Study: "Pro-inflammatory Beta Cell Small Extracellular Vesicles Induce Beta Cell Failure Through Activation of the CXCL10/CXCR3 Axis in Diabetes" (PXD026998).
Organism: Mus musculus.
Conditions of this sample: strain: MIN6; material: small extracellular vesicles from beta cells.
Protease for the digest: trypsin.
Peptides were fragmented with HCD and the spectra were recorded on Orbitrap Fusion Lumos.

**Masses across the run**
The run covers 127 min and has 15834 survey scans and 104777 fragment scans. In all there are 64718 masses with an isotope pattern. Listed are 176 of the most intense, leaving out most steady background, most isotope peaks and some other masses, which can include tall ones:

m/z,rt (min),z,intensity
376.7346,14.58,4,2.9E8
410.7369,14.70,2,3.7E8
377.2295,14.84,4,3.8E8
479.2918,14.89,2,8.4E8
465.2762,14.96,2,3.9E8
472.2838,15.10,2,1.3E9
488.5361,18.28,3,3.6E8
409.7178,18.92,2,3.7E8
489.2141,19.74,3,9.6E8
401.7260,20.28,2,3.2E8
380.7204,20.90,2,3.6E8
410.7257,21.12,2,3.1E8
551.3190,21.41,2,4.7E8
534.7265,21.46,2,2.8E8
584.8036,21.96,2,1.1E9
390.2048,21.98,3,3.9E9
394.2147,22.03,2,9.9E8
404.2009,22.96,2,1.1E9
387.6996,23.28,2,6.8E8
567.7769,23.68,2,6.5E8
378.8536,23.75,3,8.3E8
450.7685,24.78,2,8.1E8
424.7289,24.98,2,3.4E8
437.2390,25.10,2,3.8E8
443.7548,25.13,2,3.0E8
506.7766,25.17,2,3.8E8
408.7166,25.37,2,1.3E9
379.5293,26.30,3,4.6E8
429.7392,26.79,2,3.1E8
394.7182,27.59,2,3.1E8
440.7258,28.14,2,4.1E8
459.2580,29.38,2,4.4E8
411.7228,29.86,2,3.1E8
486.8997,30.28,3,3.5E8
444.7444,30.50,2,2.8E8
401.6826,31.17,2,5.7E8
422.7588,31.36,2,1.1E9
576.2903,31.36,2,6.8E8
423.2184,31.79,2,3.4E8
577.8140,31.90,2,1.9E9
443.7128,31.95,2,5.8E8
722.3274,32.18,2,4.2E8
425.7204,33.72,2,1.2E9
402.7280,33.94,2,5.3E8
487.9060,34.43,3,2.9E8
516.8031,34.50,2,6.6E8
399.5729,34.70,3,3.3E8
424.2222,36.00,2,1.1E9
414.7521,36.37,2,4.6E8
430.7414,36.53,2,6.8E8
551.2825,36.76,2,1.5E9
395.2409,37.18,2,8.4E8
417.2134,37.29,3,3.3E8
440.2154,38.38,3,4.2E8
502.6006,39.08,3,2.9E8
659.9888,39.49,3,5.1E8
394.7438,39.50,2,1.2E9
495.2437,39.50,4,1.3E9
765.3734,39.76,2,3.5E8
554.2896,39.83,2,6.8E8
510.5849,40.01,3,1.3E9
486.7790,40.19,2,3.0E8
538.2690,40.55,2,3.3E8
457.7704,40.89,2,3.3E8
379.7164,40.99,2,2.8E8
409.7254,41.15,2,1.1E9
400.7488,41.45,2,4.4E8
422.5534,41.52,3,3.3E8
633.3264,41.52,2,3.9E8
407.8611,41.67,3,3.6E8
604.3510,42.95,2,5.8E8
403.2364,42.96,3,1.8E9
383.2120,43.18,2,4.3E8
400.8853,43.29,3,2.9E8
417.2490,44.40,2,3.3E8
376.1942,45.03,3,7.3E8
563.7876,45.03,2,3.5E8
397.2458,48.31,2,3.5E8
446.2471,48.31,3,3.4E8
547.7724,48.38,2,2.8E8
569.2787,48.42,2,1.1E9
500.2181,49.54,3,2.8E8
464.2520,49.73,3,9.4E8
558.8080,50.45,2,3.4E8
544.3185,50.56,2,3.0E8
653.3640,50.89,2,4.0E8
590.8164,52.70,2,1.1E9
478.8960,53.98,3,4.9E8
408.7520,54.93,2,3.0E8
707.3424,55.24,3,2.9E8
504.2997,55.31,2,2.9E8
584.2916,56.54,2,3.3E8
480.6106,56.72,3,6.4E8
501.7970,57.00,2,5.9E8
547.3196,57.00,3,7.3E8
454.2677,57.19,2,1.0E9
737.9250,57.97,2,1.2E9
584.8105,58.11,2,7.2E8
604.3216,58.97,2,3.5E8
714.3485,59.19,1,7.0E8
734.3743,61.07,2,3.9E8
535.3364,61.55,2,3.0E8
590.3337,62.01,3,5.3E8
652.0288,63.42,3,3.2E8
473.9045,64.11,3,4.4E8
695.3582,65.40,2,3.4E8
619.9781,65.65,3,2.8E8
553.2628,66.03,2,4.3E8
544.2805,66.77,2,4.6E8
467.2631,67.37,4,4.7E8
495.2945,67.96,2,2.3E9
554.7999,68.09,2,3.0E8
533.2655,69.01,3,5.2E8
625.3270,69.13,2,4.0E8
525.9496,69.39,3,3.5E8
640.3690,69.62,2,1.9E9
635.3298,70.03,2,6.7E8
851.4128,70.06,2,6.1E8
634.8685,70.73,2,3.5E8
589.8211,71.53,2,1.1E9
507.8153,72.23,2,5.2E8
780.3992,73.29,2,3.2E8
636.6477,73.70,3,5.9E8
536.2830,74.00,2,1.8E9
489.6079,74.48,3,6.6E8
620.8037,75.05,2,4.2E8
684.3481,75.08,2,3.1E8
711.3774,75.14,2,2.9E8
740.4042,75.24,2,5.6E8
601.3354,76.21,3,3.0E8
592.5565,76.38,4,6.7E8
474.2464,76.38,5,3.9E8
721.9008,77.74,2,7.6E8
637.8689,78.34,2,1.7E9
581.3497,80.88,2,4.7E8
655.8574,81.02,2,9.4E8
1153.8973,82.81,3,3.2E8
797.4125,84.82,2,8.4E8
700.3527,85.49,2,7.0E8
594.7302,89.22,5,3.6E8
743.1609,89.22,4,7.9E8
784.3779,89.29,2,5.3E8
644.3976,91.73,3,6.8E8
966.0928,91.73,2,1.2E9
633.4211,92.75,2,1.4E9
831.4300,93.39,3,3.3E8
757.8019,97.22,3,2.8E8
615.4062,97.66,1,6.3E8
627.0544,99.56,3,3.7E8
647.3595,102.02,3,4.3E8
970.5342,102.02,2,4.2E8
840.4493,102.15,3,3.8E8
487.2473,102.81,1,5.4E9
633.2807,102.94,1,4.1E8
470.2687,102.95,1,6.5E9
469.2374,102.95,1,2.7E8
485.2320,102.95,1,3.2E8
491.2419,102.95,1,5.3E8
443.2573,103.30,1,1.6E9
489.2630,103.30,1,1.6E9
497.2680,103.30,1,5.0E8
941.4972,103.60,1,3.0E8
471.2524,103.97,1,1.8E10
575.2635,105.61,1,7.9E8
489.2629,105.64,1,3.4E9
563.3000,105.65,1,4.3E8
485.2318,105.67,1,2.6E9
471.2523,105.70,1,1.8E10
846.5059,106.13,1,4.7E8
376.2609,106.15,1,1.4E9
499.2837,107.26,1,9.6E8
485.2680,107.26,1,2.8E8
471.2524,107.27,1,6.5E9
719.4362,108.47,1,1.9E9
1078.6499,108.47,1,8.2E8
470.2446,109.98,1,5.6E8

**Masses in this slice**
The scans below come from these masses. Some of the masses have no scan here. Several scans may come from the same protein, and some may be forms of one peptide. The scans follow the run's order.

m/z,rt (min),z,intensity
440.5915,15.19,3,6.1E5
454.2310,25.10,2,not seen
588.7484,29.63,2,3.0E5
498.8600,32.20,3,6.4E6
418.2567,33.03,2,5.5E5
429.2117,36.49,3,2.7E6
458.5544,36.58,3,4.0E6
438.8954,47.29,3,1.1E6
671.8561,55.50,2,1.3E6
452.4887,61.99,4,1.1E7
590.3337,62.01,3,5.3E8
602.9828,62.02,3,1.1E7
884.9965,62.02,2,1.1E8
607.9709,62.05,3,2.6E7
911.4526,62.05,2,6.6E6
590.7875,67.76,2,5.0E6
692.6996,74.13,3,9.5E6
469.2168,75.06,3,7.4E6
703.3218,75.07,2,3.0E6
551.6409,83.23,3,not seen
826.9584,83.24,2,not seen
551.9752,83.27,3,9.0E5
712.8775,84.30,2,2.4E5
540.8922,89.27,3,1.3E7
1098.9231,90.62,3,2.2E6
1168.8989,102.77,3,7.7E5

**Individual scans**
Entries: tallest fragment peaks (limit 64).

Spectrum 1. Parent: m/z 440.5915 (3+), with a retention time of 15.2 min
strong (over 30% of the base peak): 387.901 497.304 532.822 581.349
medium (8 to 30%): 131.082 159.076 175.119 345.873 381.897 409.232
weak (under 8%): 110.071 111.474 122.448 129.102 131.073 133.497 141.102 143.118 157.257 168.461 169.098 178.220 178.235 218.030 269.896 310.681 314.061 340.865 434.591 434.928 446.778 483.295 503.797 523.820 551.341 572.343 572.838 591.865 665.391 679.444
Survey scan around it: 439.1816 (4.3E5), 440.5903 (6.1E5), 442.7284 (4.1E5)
Hits:
1) SAPATGGVKK(+14.02)PHR, probability 85%
2) none of these, probability 15%
From: Histone H3.2 (H3c2, P84228) (or a close relative)
Fragment ions:
y(1) 175.119
y(3) 409.232
y(4) 551.341
y(5) 679.444
y(8)++ 446.778
y(9)++ 497.304
y(10)++ 532.822
y(11)++ 581.349
y(11)+++ 387.901
b(2) 159.076
y(10)-H2O++ 523.820
y(11)-H2O++ 572.343
y(11)-NH3++ 572.838
a(2) 131.082
precursor-H2O+++ 434.591
int(AP-CO) 141.102
int(AP) 169.098
imm(H) 110.071
precursor-H2O+++ M+1 434.928

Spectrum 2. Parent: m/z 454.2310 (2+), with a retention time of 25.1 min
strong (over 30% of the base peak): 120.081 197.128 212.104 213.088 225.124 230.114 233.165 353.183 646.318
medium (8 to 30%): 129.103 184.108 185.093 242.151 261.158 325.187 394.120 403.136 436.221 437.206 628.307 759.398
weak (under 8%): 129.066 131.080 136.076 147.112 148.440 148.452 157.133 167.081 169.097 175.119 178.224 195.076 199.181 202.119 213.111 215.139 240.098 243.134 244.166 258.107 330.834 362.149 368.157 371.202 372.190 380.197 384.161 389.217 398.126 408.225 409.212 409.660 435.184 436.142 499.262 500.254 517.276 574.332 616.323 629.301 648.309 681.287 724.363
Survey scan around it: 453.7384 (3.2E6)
Hits:
1) QIFQEDK, probability 80%
2) QIFEENK, probability 10%
From: FH1/FH2 domain-containing protein 1 (Fhod1, Q6P9Q4), if the peptide is right
Fragment ions, taking the likeliest candidate:
y(1) 147.112
b(2) 242.151
b(3) 389.217
b(4) 517.276
b(5) 646.318
y(1)-H2O 129.103
b(2)-NH3 225.124
b(3)-NH3 372.190
b(4)-H2O 499.262
b(4)-NH3 500.254
b(5)-H2O 628.307
imm(F) 120.081

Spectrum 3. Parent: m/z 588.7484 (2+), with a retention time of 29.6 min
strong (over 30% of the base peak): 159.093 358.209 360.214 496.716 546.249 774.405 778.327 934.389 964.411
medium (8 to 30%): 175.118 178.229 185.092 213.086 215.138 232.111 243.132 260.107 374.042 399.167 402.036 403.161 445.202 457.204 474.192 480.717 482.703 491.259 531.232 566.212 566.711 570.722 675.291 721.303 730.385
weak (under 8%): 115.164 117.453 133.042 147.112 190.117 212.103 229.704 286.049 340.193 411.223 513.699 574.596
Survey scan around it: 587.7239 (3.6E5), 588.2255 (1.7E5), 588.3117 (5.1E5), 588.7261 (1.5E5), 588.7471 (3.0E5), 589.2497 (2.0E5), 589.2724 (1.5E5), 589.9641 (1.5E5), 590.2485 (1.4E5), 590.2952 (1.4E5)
Hits:
1) DPWGGC(+57.02)SNQR, probability 99%
From: Envelope protein (F630007L15Rik, Q3U4K5)
Fragment ions:
y(1) 175.118
y(6) 721.303
y(7) 778.327
y(8) 964.411
y(8)++ 482.703
y(9)++ 531.232
b(2) 213.086
b(3) 399.167
y(8)-NH3++ 474.192
a(2) 185.092
imm(C(cam)) 133.042
imm(W) 159.093
Apparently also in the isolation window: LEC(+57.02)VEPNC(+57.02)R [z=2] - b(2) 243.132, b(3) 403.161, y(4) 546.249, y(5) 675.291, y(7) 934.389

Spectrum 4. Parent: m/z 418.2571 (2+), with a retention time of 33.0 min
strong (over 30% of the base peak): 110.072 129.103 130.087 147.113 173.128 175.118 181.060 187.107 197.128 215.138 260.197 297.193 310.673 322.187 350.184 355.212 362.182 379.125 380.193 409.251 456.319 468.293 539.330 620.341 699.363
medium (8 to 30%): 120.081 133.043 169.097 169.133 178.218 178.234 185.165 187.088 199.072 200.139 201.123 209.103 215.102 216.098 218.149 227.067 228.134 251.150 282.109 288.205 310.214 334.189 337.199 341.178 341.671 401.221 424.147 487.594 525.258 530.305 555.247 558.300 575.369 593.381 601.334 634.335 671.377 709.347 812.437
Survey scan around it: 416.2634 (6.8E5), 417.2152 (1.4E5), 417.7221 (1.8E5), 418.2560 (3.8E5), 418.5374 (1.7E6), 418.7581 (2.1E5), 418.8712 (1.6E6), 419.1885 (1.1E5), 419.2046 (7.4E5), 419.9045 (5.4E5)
Hits:
1) ELHPVLK, probability 45%
2) none of these, probability 55%
From: Filaggrin-2 (FLG2, Q5D862, Homo sapiens), a common contaminant, if the peptide is right
Fragment ions:
y(1) 147.113
y(2) 260.197
y(4) 456.319
y(5) 593.381
y(5)++ 297.193
b(3) 380.193
y(1)-H2O 129.103
y(1)-NH3 130.087
b(3)-H2O 362.182
b(5)-H2O 558.300
a(2) 215.138
precursor-H2O++ 409.251
int(PVL) 310.214
int(HPV) 334.189
imm(H) 110.072

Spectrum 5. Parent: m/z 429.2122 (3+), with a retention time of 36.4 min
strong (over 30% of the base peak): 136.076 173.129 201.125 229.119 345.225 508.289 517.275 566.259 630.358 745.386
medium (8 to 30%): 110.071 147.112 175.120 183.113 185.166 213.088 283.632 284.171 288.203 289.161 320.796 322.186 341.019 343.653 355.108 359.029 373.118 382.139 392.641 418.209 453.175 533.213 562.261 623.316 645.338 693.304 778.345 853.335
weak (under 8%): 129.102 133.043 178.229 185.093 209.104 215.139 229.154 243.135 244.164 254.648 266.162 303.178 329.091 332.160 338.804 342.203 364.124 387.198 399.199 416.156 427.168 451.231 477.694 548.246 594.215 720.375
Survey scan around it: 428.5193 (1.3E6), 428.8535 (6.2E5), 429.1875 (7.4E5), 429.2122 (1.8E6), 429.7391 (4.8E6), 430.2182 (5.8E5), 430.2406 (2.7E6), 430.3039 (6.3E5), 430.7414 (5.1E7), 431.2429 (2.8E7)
Hits:
1) LAHEDPDYGLR, probability 99%
Fragment ions:
y(1) 175.120
y(2) 288.203
y(3) 345.225
y(4) 508.289
y(4)++ 254.648
y(5) 623.316
y(6) 720.375
b(3) 322.186
b(4) 451.231
b(5) 566.259
b(5)++ 283.632
b(6)++ 332.160
b(7) 778.345
b(5)-H2O 548.246
int(HED-H2O) 364.124
int(HED) 382.139
int(AHED) 453.175
imm(H) 110.071
imm(Y) 136.076
Apparently also in the isolation window: SLETC(+57.02)MYDHK [z=3] - y(1) 147.112, b(2) 201.125, y(2) 284.171, y(3) 399.199, y(4) 562.261, y(5) 693.304, y(6) 853.335

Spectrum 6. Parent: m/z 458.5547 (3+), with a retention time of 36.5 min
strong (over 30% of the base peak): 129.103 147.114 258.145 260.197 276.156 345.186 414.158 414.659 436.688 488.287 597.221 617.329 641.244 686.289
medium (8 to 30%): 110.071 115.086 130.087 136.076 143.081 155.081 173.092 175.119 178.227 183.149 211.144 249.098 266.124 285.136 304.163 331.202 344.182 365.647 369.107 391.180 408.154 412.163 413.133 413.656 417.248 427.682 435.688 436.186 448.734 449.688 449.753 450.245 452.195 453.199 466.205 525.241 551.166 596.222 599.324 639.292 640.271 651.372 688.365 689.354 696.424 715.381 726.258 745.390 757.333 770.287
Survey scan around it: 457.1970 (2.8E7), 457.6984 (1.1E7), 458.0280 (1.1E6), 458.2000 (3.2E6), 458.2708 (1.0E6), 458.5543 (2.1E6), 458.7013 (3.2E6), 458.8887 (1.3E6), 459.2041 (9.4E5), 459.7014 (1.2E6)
Hits:
1) GHAAEYGAEALER, probability 99%
Fragment ions:
y(1) 175.119
y(2) 304.163
y(3) 417.248
y(4) 488.287
y(5) 617.329
y(6) 688.365
y(7) 745.390
b(3) 266.124
b(5) 466.205
b(7) 686.289
b(8) 757.333
y(5)-H2O 599.324
imm(H) 110.071
imm(Y) 136.076

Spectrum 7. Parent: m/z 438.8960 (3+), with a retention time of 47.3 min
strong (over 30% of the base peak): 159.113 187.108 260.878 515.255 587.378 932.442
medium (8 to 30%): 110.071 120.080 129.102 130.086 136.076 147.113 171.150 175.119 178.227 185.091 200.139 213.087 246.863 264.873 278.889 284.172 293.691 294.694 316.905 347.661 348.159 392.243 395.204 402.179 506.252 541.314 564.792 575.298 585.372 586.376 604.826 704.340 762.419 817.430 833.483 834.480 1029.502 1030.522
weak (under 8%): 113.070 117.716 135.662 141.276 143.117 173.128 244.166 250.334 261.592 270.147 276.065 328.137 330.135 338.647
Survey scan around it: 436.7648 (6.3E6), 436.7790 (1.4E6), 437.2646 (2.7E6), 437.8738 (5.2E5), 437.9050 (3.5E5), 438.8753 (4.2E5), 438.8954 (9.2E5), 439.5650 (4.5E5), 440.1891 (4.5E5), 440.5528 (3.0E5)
Hits:
1) SVVPDLEYQHK, probability 99%
From: HEPACAM family member 2 (Hepacam2, Q4VAH7)
Fragment ions:
y(1) 147.113
y(2) 284.172
y(4) 575.298
y(5) 704.340
y(6) 817.430
y(7) 932.442
y(8) 1029.502
y(8)++ 515.255
y(9)++ 564.792
b(2) 187.108
y(1)-H2O 129.102
y(1)-NH3 130.086
y(3)-NH3 395.204
y(8)-H2O++ 506.252
a(2) 159.113
int(PD-CO) 185.091
int(PD) 213.087
imm(H) 110.071
imm(Y) 136.076

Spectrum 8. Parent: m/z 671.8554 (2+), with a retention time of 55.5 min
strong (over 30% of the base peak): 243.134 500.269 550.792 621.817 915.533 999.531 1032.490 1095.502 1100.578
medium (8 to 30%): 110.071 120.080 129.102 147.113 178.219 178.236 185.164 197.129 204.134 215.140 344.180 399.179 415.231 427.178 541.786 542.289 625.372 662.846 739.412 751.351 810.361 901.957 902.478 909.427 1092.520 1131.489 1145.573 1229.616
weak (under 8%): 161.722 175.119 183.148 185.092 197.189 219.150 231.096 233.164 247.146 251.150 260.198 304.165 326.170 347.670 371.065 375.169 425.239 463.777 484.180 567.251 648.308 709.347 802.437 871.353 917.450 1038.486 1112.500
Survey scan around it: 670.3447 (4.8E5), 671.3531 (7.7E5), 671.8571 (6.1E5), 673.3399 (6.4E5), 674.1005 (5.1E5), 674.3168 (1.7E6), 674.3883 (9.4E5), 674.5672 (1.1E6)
Hits:
1) IETPYNPLGPNK, probability 99%
From: a variant or close relative of Envelope protein (F630007L15Rik, Q3U4K5)
Fragment ions:
y(1) 147.113
y(4) 415.231
y(6) 625.372
y(7) 739.412
y(8) 902.478
y(9) 999.531
y(9)++ 500.269
y(10) 1100.578
y(10)++ 550.792
y(11) 1229.616
b(2) 243.134
b(3) 344.180
y(1)-H2O 129.102
y(10)-H2O++ 541.786
b(3)-H2O 326.170
a(2) 215.140
precursor-H2O++ 662.846
int(ET) 231.096
int(PYN) 375.169
y(10)-H2O++ M+1 542.289

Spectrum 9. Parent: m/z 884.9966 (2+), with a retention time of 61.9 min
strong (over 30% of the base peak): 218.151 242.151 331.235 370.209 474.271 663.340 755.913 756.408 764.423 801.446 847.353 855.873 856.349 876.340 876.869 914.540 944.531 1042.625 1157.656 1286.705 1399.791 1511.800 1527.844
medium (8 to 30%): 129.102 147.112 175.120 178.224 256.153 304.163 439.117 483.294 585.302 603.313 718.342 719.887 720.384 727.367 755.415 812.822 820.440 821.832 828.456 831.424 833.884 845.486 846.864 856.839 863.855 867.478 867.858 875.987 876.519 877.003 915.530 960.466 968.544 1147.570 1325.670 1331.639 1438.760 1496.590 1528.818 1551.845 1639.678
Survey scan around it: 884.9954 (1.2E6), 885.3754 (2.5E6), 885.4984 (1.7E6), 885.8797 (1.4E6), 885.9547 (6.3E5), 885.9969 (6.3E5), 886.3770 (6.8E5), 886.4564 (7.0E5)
Hits:
1) LQQLEDKLNNELLAK, probability 99%
Fragment ions:
y(1) 147.112
y(2) 218.151
y(3) 331.235
y(7) 801.446
y(8) 914.540
y(9) 1042.625
y(10) 1157.656
y(11) 1286.705
y(12) 1399.791
y(13) 1527.844
y(13)++ 764.423
y(14)++ 828.456
b(2) 242.151
b(3) 370.209
b(4) 483.294
b(6) 727.367
b(8) 968.544
b(11) 1325.670
b(11)++ 663.340
b(12) 1438.760
b(12)++ 719.887
b(13) 1551.845
y(1)-H2O 129.102
y(13)-H2O++ 755.415
y(13)-NH3++ 755.913
precursor-H2O++ 875.987
b(12)++ M+1 720.384

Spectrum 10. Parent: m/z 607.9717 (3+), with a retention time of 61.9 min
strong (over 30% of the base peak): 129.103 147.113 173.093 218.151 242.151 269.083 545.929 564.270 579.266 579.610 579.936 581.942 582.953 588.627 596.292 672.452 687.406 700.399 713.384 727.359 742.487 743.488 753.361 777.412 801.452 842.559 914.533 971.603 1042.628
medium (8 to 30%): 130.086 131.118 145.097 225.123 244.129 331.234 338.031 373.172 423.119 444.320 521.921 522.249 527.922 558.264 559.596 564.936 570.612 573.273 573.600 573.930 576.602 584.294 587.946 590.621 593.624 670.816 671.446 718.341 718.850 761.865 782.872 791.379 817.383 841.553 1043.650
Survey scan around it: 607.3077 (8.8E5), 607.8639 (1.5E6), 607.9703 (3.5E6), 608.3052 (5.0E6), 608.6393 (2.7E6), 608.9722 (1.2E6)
Hits: no reliable match

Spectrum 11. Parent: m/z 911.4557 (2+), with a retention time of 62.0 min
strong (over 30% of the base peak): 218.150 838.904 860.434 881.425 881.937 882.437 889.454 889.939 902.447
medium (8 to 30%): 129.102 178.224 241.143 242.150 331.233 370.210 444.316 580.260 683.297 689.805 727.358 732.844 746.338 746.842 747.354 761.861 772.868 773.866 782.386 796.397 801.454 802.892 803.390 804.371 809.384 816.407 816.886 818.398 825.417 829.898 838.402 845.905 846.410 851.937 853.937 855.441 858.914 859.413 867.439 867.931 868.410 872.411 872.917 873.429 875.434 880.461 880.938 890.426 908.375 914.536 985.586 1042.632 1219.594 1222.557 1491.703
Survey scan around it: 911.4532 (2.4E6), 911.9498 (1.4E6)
Compared with scan 9, this peptide measures about 52.92 Da heavier. Recurring here: scan 9's b(2), b(3), y(2), y(3), y(7), y(8) and y(9). Moved by the same mass, divided by the ion's charge: scan 9's b(11)++ to 689.805, b(12)++ to 746.338.
Hits:
1) LQQLEDKLNNELLAK and an iron(III) ion in place of three protons (+52.911 Da), position not fixed by the fragments, probability 90%
Fragment ions:
y(2) 218.150
y(3) 331.233
y(4) 444.316
y(7) 801.454
y(8) 914.536
y(9) 1042.632
b(2) 242.150
b(3) 370.210
b(7) 908.375
b(11)++ 689.805
b(12)++ 746.338
b(13)++ 802.892
b(14)++ 838.402
y(1)-H2O 129.102
y(14)-H2O++ 845.905
y(14)-NH3++ 846.410
b(14)-NH3++ 829.898
precursor-H2O++ 902.447
b(12)++ M+1 746.842
b(13)++ M+1 803.390
b(14)++ M+1 838.904

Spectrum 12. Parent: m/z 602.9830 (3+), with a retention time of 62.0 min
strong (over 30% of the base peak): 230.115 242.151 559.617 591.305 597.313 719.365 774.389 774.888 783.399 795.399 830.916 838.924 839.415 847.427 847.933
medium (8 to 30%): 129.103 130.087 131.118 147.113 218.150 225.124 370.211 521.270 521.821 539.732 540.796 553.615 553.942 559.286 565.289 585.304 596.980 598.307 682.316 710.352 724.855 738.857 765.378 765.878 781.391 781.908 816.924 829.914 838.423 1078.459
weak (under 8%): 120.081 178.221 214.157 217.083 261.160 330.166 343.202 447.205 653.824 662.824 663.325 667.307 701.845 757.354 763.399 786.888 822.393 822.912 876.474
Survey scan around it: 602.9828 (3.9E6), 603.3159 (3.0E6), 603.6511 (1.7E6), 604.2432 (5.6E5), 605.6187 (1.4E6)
Against scan 9, this peptide measures about 37.95 Da heavier. The peaks in common include scan 9's b(2), b(3), y(1) and y(2). Shifted by that mass, divided by the ion's charge: that scan's b(11)++ to 682.316, b(12)++ to 738.857, y(13)++ to 783.399, y(14)++ to 847.427.
Hits:
1) LQQLEDKLNNELLAK with a calcium ion in place of two protons (+37.947 Da); the site is not settled, probability 90%
Fragment ions:
y(1) 147.113
y(2) 218.150
y(9)++ 521.821
y(10)++ 598.307
y(11)++ 662.824
y(12)++ 719.365
y(13)++ 783.399
y(14)++ 847.427
y(14)+++ 565.289
b(2) 242.151
b(3) 370.211
b(7)++ 447.205
b(11)++ 682.316
b(12)++ 738.857
b(13)++ 795.399
b(14)++ 830.916
y(1)-H2O 129.103
y(1)-NH3 130.087
y(11)-H2O++ 653.824
y(13)-H2O++ 774.389
y(13)-NH3++ 774.888
y(14)-H2O++ 838.423
y(14)-NH3++ 838.924
b(2)-NH3 225.124
b(13)-NH3++ 786.888
b(14)-NH3++ 822.393
a(2) 214.157
precursor-H2O+++ 596.980
precursor-NH3+++ 597.313
y(11)++ M+1 663.325
y(14)++ M+1 847.933

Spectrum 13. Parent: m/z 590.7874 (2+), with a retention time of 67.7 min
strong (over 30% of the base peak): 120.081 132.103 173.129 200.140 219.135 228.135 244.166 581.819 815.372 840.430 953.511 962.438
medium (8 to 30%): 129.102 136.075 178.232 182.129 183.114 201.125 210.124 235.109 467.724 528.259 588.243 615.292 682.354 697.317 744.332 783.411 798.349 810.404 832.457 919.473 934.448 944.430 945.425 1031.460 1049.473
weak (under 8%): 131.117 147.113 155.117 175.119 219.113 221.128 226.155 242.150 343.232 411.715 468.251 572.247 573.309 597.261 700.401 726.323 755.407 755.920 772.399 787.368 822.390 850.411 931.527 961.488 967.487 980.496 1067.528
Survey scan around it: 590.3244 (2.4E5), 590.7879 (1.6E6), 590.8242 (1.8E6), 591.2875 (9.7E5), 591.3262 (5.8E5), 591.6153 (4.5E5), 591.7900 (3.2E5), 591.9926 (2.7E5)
Hits:
1) NLYHSEAFSI, probability 99%
Fragment ions:
y(1) 132.103
y(2) 219.135
b(2) 228.135
b(4) 528.259
b(5) 615.292
b(6) 744.332
b(7) 815.372
b(8) 962.438
b(9) 1049.473
y(2)-H2O 201.125
b(2)-H2O 210.124
b(6)-H2O 726.323
b(7)-NH3 798.349
b(8)-H2O 944.430
b(9)-H2O 1031.460
a(2) 200.140
a(8) 934.448
int(AF) 219.113
int(FS) 235.109
imm(F) 120.081
imm(Y) 136.075

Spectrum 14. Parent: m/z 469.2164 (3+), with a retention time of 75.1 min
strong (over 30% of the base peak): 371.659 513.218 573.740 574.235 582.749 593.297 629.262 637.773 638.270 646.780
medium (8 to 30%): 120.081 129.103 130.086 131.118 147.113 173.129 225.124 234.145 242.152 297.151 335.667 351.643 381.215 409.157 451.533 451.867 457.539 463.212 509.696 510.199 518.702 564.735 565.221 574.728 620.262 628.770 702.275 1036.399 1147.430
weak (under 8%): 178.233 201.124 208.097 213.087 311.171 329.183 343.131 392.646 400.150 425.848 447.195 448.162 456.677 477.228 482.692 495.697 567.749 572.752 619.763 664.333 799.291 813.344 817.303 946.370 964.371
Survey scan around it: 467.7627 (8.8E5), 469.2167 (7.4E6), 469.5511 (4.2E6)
Hits:
1) LQSLFDAPDFSK, carrying a calcium ion in place of two protons (+37.947 Da) at an undetermined site, probability 90%
Fragment ions:
y(1) 147.113
y(2) 234.145
y(3) 381.215
y(5) 593.297
y(5)++ 297.151
y(6) 664.333
y(7) 817.303
y(7)++ 409.157
y(8) 964.371
y(8)++ 482.692
y(10)++ 582.749
y(11)++ 646.780
b(2) 242.152
b(3) 329.183
b(7) 813.344
y(1)-H2O 129.103
y(1)-NH3 130.086
y(7)-H2O 799.291
y(7)-H2O++ 400.150
y(8)-H2O 946.370
y(10)-H2O++ 573.740
y(10)-NH3++ 574.235
y(11)-H2O++ 637.773
y(11)-NH3++ 638.270
b(2)-NH3 225.124
b(3)-H2O 311.171
precursor-H2O+++ 463.212
int(SL-CO) 173.129
int(SL) 201.124
int(PD) 213.087
imm(F) 120.081

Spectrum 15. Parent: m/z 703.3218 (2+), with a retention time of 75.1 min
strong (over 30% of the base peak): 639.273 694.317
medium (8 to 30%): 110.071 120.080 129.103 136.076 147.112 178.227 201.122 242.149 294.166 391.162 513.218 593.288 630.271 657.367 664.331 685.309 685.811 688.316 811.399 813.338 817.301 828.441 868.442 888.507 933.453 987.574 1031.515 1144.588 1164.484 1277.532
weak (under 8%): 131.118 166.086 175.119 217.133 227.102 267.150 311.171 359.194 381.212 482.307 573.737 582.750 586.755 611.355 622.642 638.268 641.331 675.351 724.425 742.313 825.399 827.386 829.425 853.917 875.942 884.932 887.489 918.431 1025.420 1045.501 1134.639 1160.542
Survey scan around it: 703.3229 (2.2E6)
Same neutral mass as scan 14, in a different charge state and at about the same time. Shared peaks include scan 14's b(2), b(7), y(1), y(3), y(5), y(6), y(7) and y(10)++.
Hits:
1) LQSLFDAPDFSK + a calcium ion in place of two protons (+37.947 Da) (site open), probability 90%
Fragment ions:
y(1) 147.112
y(3) 381.212
y(5) 593.288
y(6) 664.331
y(7) 817.301
y(10) 1164.484
y(10)++ 582.750
b(2) 242.149
b(6) 742.313
b(7) 813.338
b(9) 1025.420
y(1)-H2O 129.103
y(10)-H2O++ 573.737
y(11)-NH3++ 638.268
b(3)-H2O 311.171
precursor-H2O++ 694.317
imm(F) 120.080

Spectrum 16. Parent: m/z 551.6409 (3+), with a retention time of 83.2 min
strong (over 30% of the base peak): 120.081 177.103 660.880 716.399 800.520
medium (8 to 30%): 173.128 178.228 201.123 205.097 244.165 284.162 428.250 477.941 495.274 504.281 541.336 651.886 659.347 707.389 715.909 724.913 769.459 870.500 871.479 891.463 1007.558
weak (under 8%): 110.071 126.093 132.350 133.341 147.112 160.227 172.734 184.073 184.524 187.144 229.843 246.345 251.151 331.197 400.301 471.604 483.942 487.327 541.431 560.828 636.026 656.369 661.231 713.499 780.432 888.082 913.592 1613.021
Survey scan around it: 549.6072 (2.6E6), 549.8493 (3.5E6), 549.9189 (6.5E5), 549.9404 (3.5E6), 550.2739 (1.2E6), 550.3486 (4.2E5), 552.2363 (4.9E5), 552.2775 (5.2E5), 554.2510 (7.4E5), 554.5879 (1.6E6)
Hits:
1) GFQSLIHTLDLPSPK, probability 90%
2) GFQSLLHTLDLPSPK, probability 10%
Fragment ions, taking the likeliest candidate:
y(1) 147.112
y(2) 244.165
y(3) 331.197
y(4) 428.250
y(5) 541.336
y(6) 656.369
y(7) 769.459
y(8) 870.500
y(9) 1007.558
y(9)++ 504.281
y(10)++ 560.828
y(12)++ 660.880
y(13)++ 724.913
b(2) 205.097
y(9)-H2O++ 495.274
y(12)-H2O++ 651.886
y(13)-H2O++ 715.909
y(13)-NH3++ 716.399
a(2) 177.103
int(SL-CO) 173.128
int(SL) 201.123
int(IH) 251.151
imm(H) 110.071
imm(F) 120.081

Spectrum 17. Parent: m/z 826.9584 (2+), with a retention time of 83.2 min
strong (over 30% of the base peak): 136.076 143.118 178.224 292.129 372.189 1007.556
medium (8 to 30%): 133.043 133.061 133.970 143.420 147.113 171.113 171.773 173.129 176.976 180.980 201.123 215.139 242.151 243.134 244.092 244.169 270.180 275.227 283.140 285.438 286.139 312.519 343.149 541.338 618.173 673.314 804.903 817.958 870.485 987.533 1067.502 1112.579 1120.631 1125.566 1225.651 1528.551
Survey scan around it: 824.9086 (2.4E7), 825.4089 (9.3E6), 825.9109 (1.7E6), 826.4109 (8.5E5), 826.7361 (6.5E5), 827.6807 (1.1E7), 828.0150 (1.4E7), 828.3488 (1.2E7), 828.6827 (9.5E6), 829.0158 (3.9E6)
Same neutral mass as scan 16, at another charge and at about the same time. Recurring here: scan 16's y(1), y(2), y(5), y(8) and y(9).
Hits:
1) GFQSLIHTLDLPSPK, probability 90%
2) GFQSLLHTLDLPSPK, probability 10%
Fragment ions, taking the likeliest candidate:
y(1) 147.113
y(2) 244.169
y(5) 541.338
y(8) 870.485
y(9) 1007.556
y(10) 1120.631
b(10) 1112.579
b(11) 1225.651
precursor-H2O++ 817.958

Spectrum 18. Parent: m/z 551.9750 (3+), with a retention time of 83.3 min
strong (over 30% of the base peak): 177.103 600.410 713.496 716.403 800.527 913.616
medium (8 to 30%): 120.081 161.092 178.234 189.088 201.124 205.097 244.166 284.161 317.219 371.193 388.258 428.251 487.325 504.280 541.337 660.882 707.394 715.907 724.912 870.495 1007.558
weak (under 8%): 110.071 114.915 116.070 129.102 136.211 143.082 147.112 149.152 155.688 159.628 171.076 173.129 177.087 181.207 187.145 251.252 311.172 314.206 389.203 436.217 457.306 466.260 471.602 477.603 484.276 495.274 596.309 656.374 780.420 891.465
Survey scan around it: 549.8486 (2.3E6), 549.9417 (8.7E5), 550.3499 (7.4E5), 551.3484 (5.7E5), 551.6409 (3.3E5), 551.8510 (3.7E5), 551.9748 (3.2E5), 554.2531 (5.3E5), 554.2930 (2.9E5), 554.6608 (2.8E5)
Hits:
1) GFQSLIHTLDLPSPK as its M+1 isotope, probability 98%
Fragment ions:
y(1) 147.112
y(2) 244.166
y(4) 428.251
y(5) 541.337
y(8) 870.495
y(9) 1007.558
y(9)++ 504.280
y(12)++ 660.882
y(13)++ 724.912
b(2) 205.097
y(1)-H2O 129.102
y(9)-H2O++ 495.274
y(13)-H2O++ 715.907
y(13)-NH3++ 716.403
a(2) 177.103
int(SLI) 314.206
imm(H) 110.071
imm(F) 120.081

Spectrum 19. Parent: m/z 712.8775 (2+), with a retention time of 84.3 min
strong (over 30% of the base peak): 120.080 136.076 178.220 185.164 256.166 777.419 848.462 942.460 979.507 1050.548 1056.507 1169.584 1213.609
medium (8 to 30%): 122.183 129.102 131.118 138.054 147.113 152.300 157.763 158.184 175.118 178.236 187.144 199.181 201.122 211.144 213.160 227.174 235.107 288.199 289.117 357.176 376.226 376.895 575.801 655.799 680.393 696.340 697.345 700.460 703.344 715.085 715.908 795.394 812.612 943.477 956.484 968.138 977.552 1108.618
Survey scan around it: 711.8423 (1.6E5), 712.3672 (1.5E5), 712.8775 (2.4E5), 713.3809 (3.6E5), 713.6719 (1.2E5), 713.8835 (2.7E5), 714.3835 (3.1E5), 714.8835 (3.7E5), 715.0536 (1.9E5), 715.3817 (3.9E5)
Hits:
1) AALLNFDEFAVSK, probability 90%
From: FH1/FH2 domain-containing protein 1 (Fhod1, Q6P9Q4)
Fragment ions:
y(1) 147.113
y(7) 795.394
y(8) 942.460
y(9) 1056.507
y(10) 1169.584
b(3) 256.166
y(1)-H2O 129.102
imm(F) 120.080

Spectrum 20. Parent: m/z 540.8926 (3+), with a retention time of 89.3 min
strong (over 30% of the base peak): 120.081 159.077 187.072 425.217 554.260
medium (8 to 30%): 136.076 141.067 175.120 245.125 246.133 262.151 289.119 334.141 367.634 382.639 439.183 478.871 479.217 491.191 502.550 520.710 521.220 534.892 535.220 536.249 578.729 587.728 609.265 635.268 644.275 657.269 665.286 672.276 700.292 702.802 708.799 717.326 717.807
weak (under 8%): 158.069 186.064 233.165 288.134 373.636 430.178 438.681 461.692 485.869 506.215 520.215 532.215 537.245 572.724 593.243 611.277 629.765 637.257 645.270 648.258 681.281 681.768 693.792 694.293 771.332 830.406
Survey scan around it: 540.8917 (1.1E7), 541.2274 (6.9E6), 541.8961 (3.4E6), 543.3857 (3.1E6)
Hits: no peptide assigned

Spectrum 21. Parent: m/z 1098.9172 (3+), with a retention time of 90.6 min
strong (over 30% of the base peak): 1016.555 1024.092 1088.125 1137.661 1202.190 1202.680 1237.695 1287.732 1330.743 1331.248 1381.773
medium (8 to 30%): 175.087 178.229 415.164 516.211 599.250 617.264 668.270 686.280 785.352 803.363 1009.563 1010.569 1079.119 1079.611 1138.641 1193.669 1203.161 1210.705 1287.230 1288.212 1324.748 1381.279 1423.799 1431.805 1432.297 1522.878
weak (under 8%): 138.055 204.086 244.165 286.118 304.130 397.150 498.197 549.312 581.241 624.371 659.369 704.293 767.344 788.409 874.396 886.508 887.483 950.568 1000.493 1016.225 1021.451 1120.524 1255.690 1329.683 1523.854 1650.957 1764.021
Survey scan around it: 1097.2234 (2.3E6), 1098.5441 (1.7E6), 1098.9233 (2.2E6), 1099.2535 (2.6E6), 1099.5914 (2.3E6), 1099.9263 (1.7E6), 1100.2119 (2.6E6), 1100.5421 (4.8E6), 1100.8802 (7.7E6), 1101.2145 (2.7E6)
Hits:
1) ETW(+15.99)TTSVAEVQPSVLQVVNLPLVERPVC(+57.02)K, probability 70%
2) none of these, probability 30%
Fragment ions:
y(5) 659.369
y(6) 788.409
y(7) 887.483
y(9)++ 549.312
y(10) 1210.705
y(11) 1324.748
y(12) 1423.799
y(13) 1522.878
y(14) 1650.957
y(15) 1764.021
y(18)++ 1024.092
y(19)++ 1088.125
y(20)++ 1137.661
y(21)++ 1202.190
y(22)++ 1237.695
y(23)++ 1287.230
y(24)++ 1330.743
y(25)++ 1381.279
y(26)++ 1431.805
b(9) 1021.451
b(10) 1120.524
y(9)-H2O 1079.611
y(10)-NH3 1193.669
y(19)-H2O++ 1079.119
y(27)-H2O++ 1523.854
b(3)-H2O 415.164
b(4)-H2O 516.211
b(5)-H2O 617.264
b(6)-H2O 704.293
b(7)-H2O 803.363
b(8)-H2O 874.396
int(TW(+15.99)-H2O) 286.118
int(TW(+15.99)) 304.130
int(PSVLQV) 624.371
y(23)++ M+1 1287.732
y(24)++ M+1 1331.248
y(25)++ M+1 1381.773
y(26)++ M+1 1432.297

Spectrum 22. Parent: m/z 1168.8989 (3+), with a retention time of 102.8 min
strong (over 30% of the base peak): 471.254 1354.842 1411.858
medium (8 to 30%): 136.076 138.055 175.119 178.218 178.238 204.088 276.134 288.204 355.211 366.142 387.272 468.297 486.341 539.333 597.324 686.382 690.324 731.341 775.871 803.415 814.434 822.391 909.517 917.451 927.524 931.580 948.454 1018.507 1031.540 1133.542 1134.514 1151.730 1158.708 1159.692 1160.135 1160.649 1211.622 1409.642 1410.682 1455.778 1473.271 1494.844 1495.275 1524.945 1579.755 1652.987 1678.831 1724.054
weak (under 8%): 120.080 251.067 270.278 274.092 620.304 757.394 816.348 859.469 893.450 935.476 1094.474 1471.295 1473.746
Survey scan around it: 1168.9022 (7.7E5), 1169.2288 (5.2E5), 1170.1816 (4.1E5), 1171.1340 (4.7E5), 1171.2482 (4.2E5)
Hits:
1) FQSSAVMALQEASEAYLVGLFEDTNLC(+47.98)AIHAK, probability 40%
2) none of these, probability 60%
From: Histone H3.2 (H3c2, P84228), if the peptide is right
Fragment ions:
y(3) 355.211
y(4) 468.297
y(5) 539.333
y(6) 690.324
y(7) 803.415
y(8) 917.451
y(9) 1018.507
y(10) 1133.542
y(12) 1409.642
y(14) 1579.755
y(15) 1678.831
b(2) 276.134
b(6) 620.304
b(8) 822.391
b(9) 935.476
imm(F) 120.080
imm(Y) 136.076

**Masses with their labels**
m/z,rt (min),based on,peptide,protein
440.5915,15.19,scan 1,SAPATGGVKK(+14.02)PHR,H3c2 (or a close relative)
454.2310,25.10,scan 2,QIFQEDK (uncertain),"Fhod1, if the peptide is right"
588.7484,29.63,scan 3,DPWGGC(+57.02)SNQR,Envelope protein (Q3U4K5)
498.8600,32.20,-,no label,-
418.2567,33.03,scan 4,ELHPVLK (only a guess),"FLG2 of Homo sapiens, a contaminant, if the peptide is right"
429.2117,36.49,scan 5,LAHEDPDYGLR,-
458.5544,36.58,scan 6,GHAAEYGAEALER,-
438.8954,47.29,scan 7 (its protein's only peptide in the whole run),SVVPDLEYQHK,Hepacam2 (rests on one peptide)
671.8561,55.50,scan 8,IETPYNPLGPNK,a variant or close relative of Envelope protein (Q3U4K5)
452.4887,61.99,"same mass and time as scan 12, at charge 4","LQQLEDKLNNELLAK and a calcium ion in place of two protons (+37.947 Da), position not fixed by the fragments",-
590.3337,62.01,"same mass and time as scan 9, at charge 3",LQQLEDKLNNELLAK,-
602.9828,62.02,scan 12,"LQQLEDKLNNELLAK and a calcium ion in place of two protons (+37.947 Da), position not fixed by the fragments",-
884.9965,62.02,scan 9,LQQLEDKLNNELLAK,-
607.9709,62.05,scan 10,no label,-
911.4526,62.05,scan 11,"LQQLEDKLNNELLAK plus an iron(III) ion in place of three protons (+52.911 Da), site not determined",-
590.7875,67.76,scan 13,NLYHSEAFSI,-
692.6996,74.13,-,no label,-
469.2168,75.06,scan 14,"LQSLFDAPDFSK and a calcium ion in place of two protons (+37.947 Da), position not fixed by the fragments",-
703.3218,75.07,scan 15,"LQSLFDAPDFSK plus a calcium ion in place of two protons (+37.947 Da), site not determined",-
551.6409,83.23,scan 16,GFQSLIHTLDLPSPK,-
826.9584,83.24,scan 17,GFQSLIHTLDLPSPK,-
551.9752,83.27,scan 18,GFQSLIHTLDLPSPK as its M+1 isotope,-
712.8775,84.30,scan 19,AALLNFDEFAVSK,Fhod1
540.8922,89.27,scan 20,no label,-
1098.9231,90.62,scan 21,ETW(+15.99)TTSVAEVQPSVLQVVNLPLVERPVC(+57.02)K (uncertain),-
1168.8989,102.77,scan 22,FQSSAVMALQEASEAYLVGLFEDTNLC(+47.98)AIHAK (only a guess),"H3c2, if the peptide is right"

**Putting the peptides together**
- Scans 3 and 8: 2 peptides of Envelope protein (F630007L15Rik, Q3U4K5) or of its close relatives.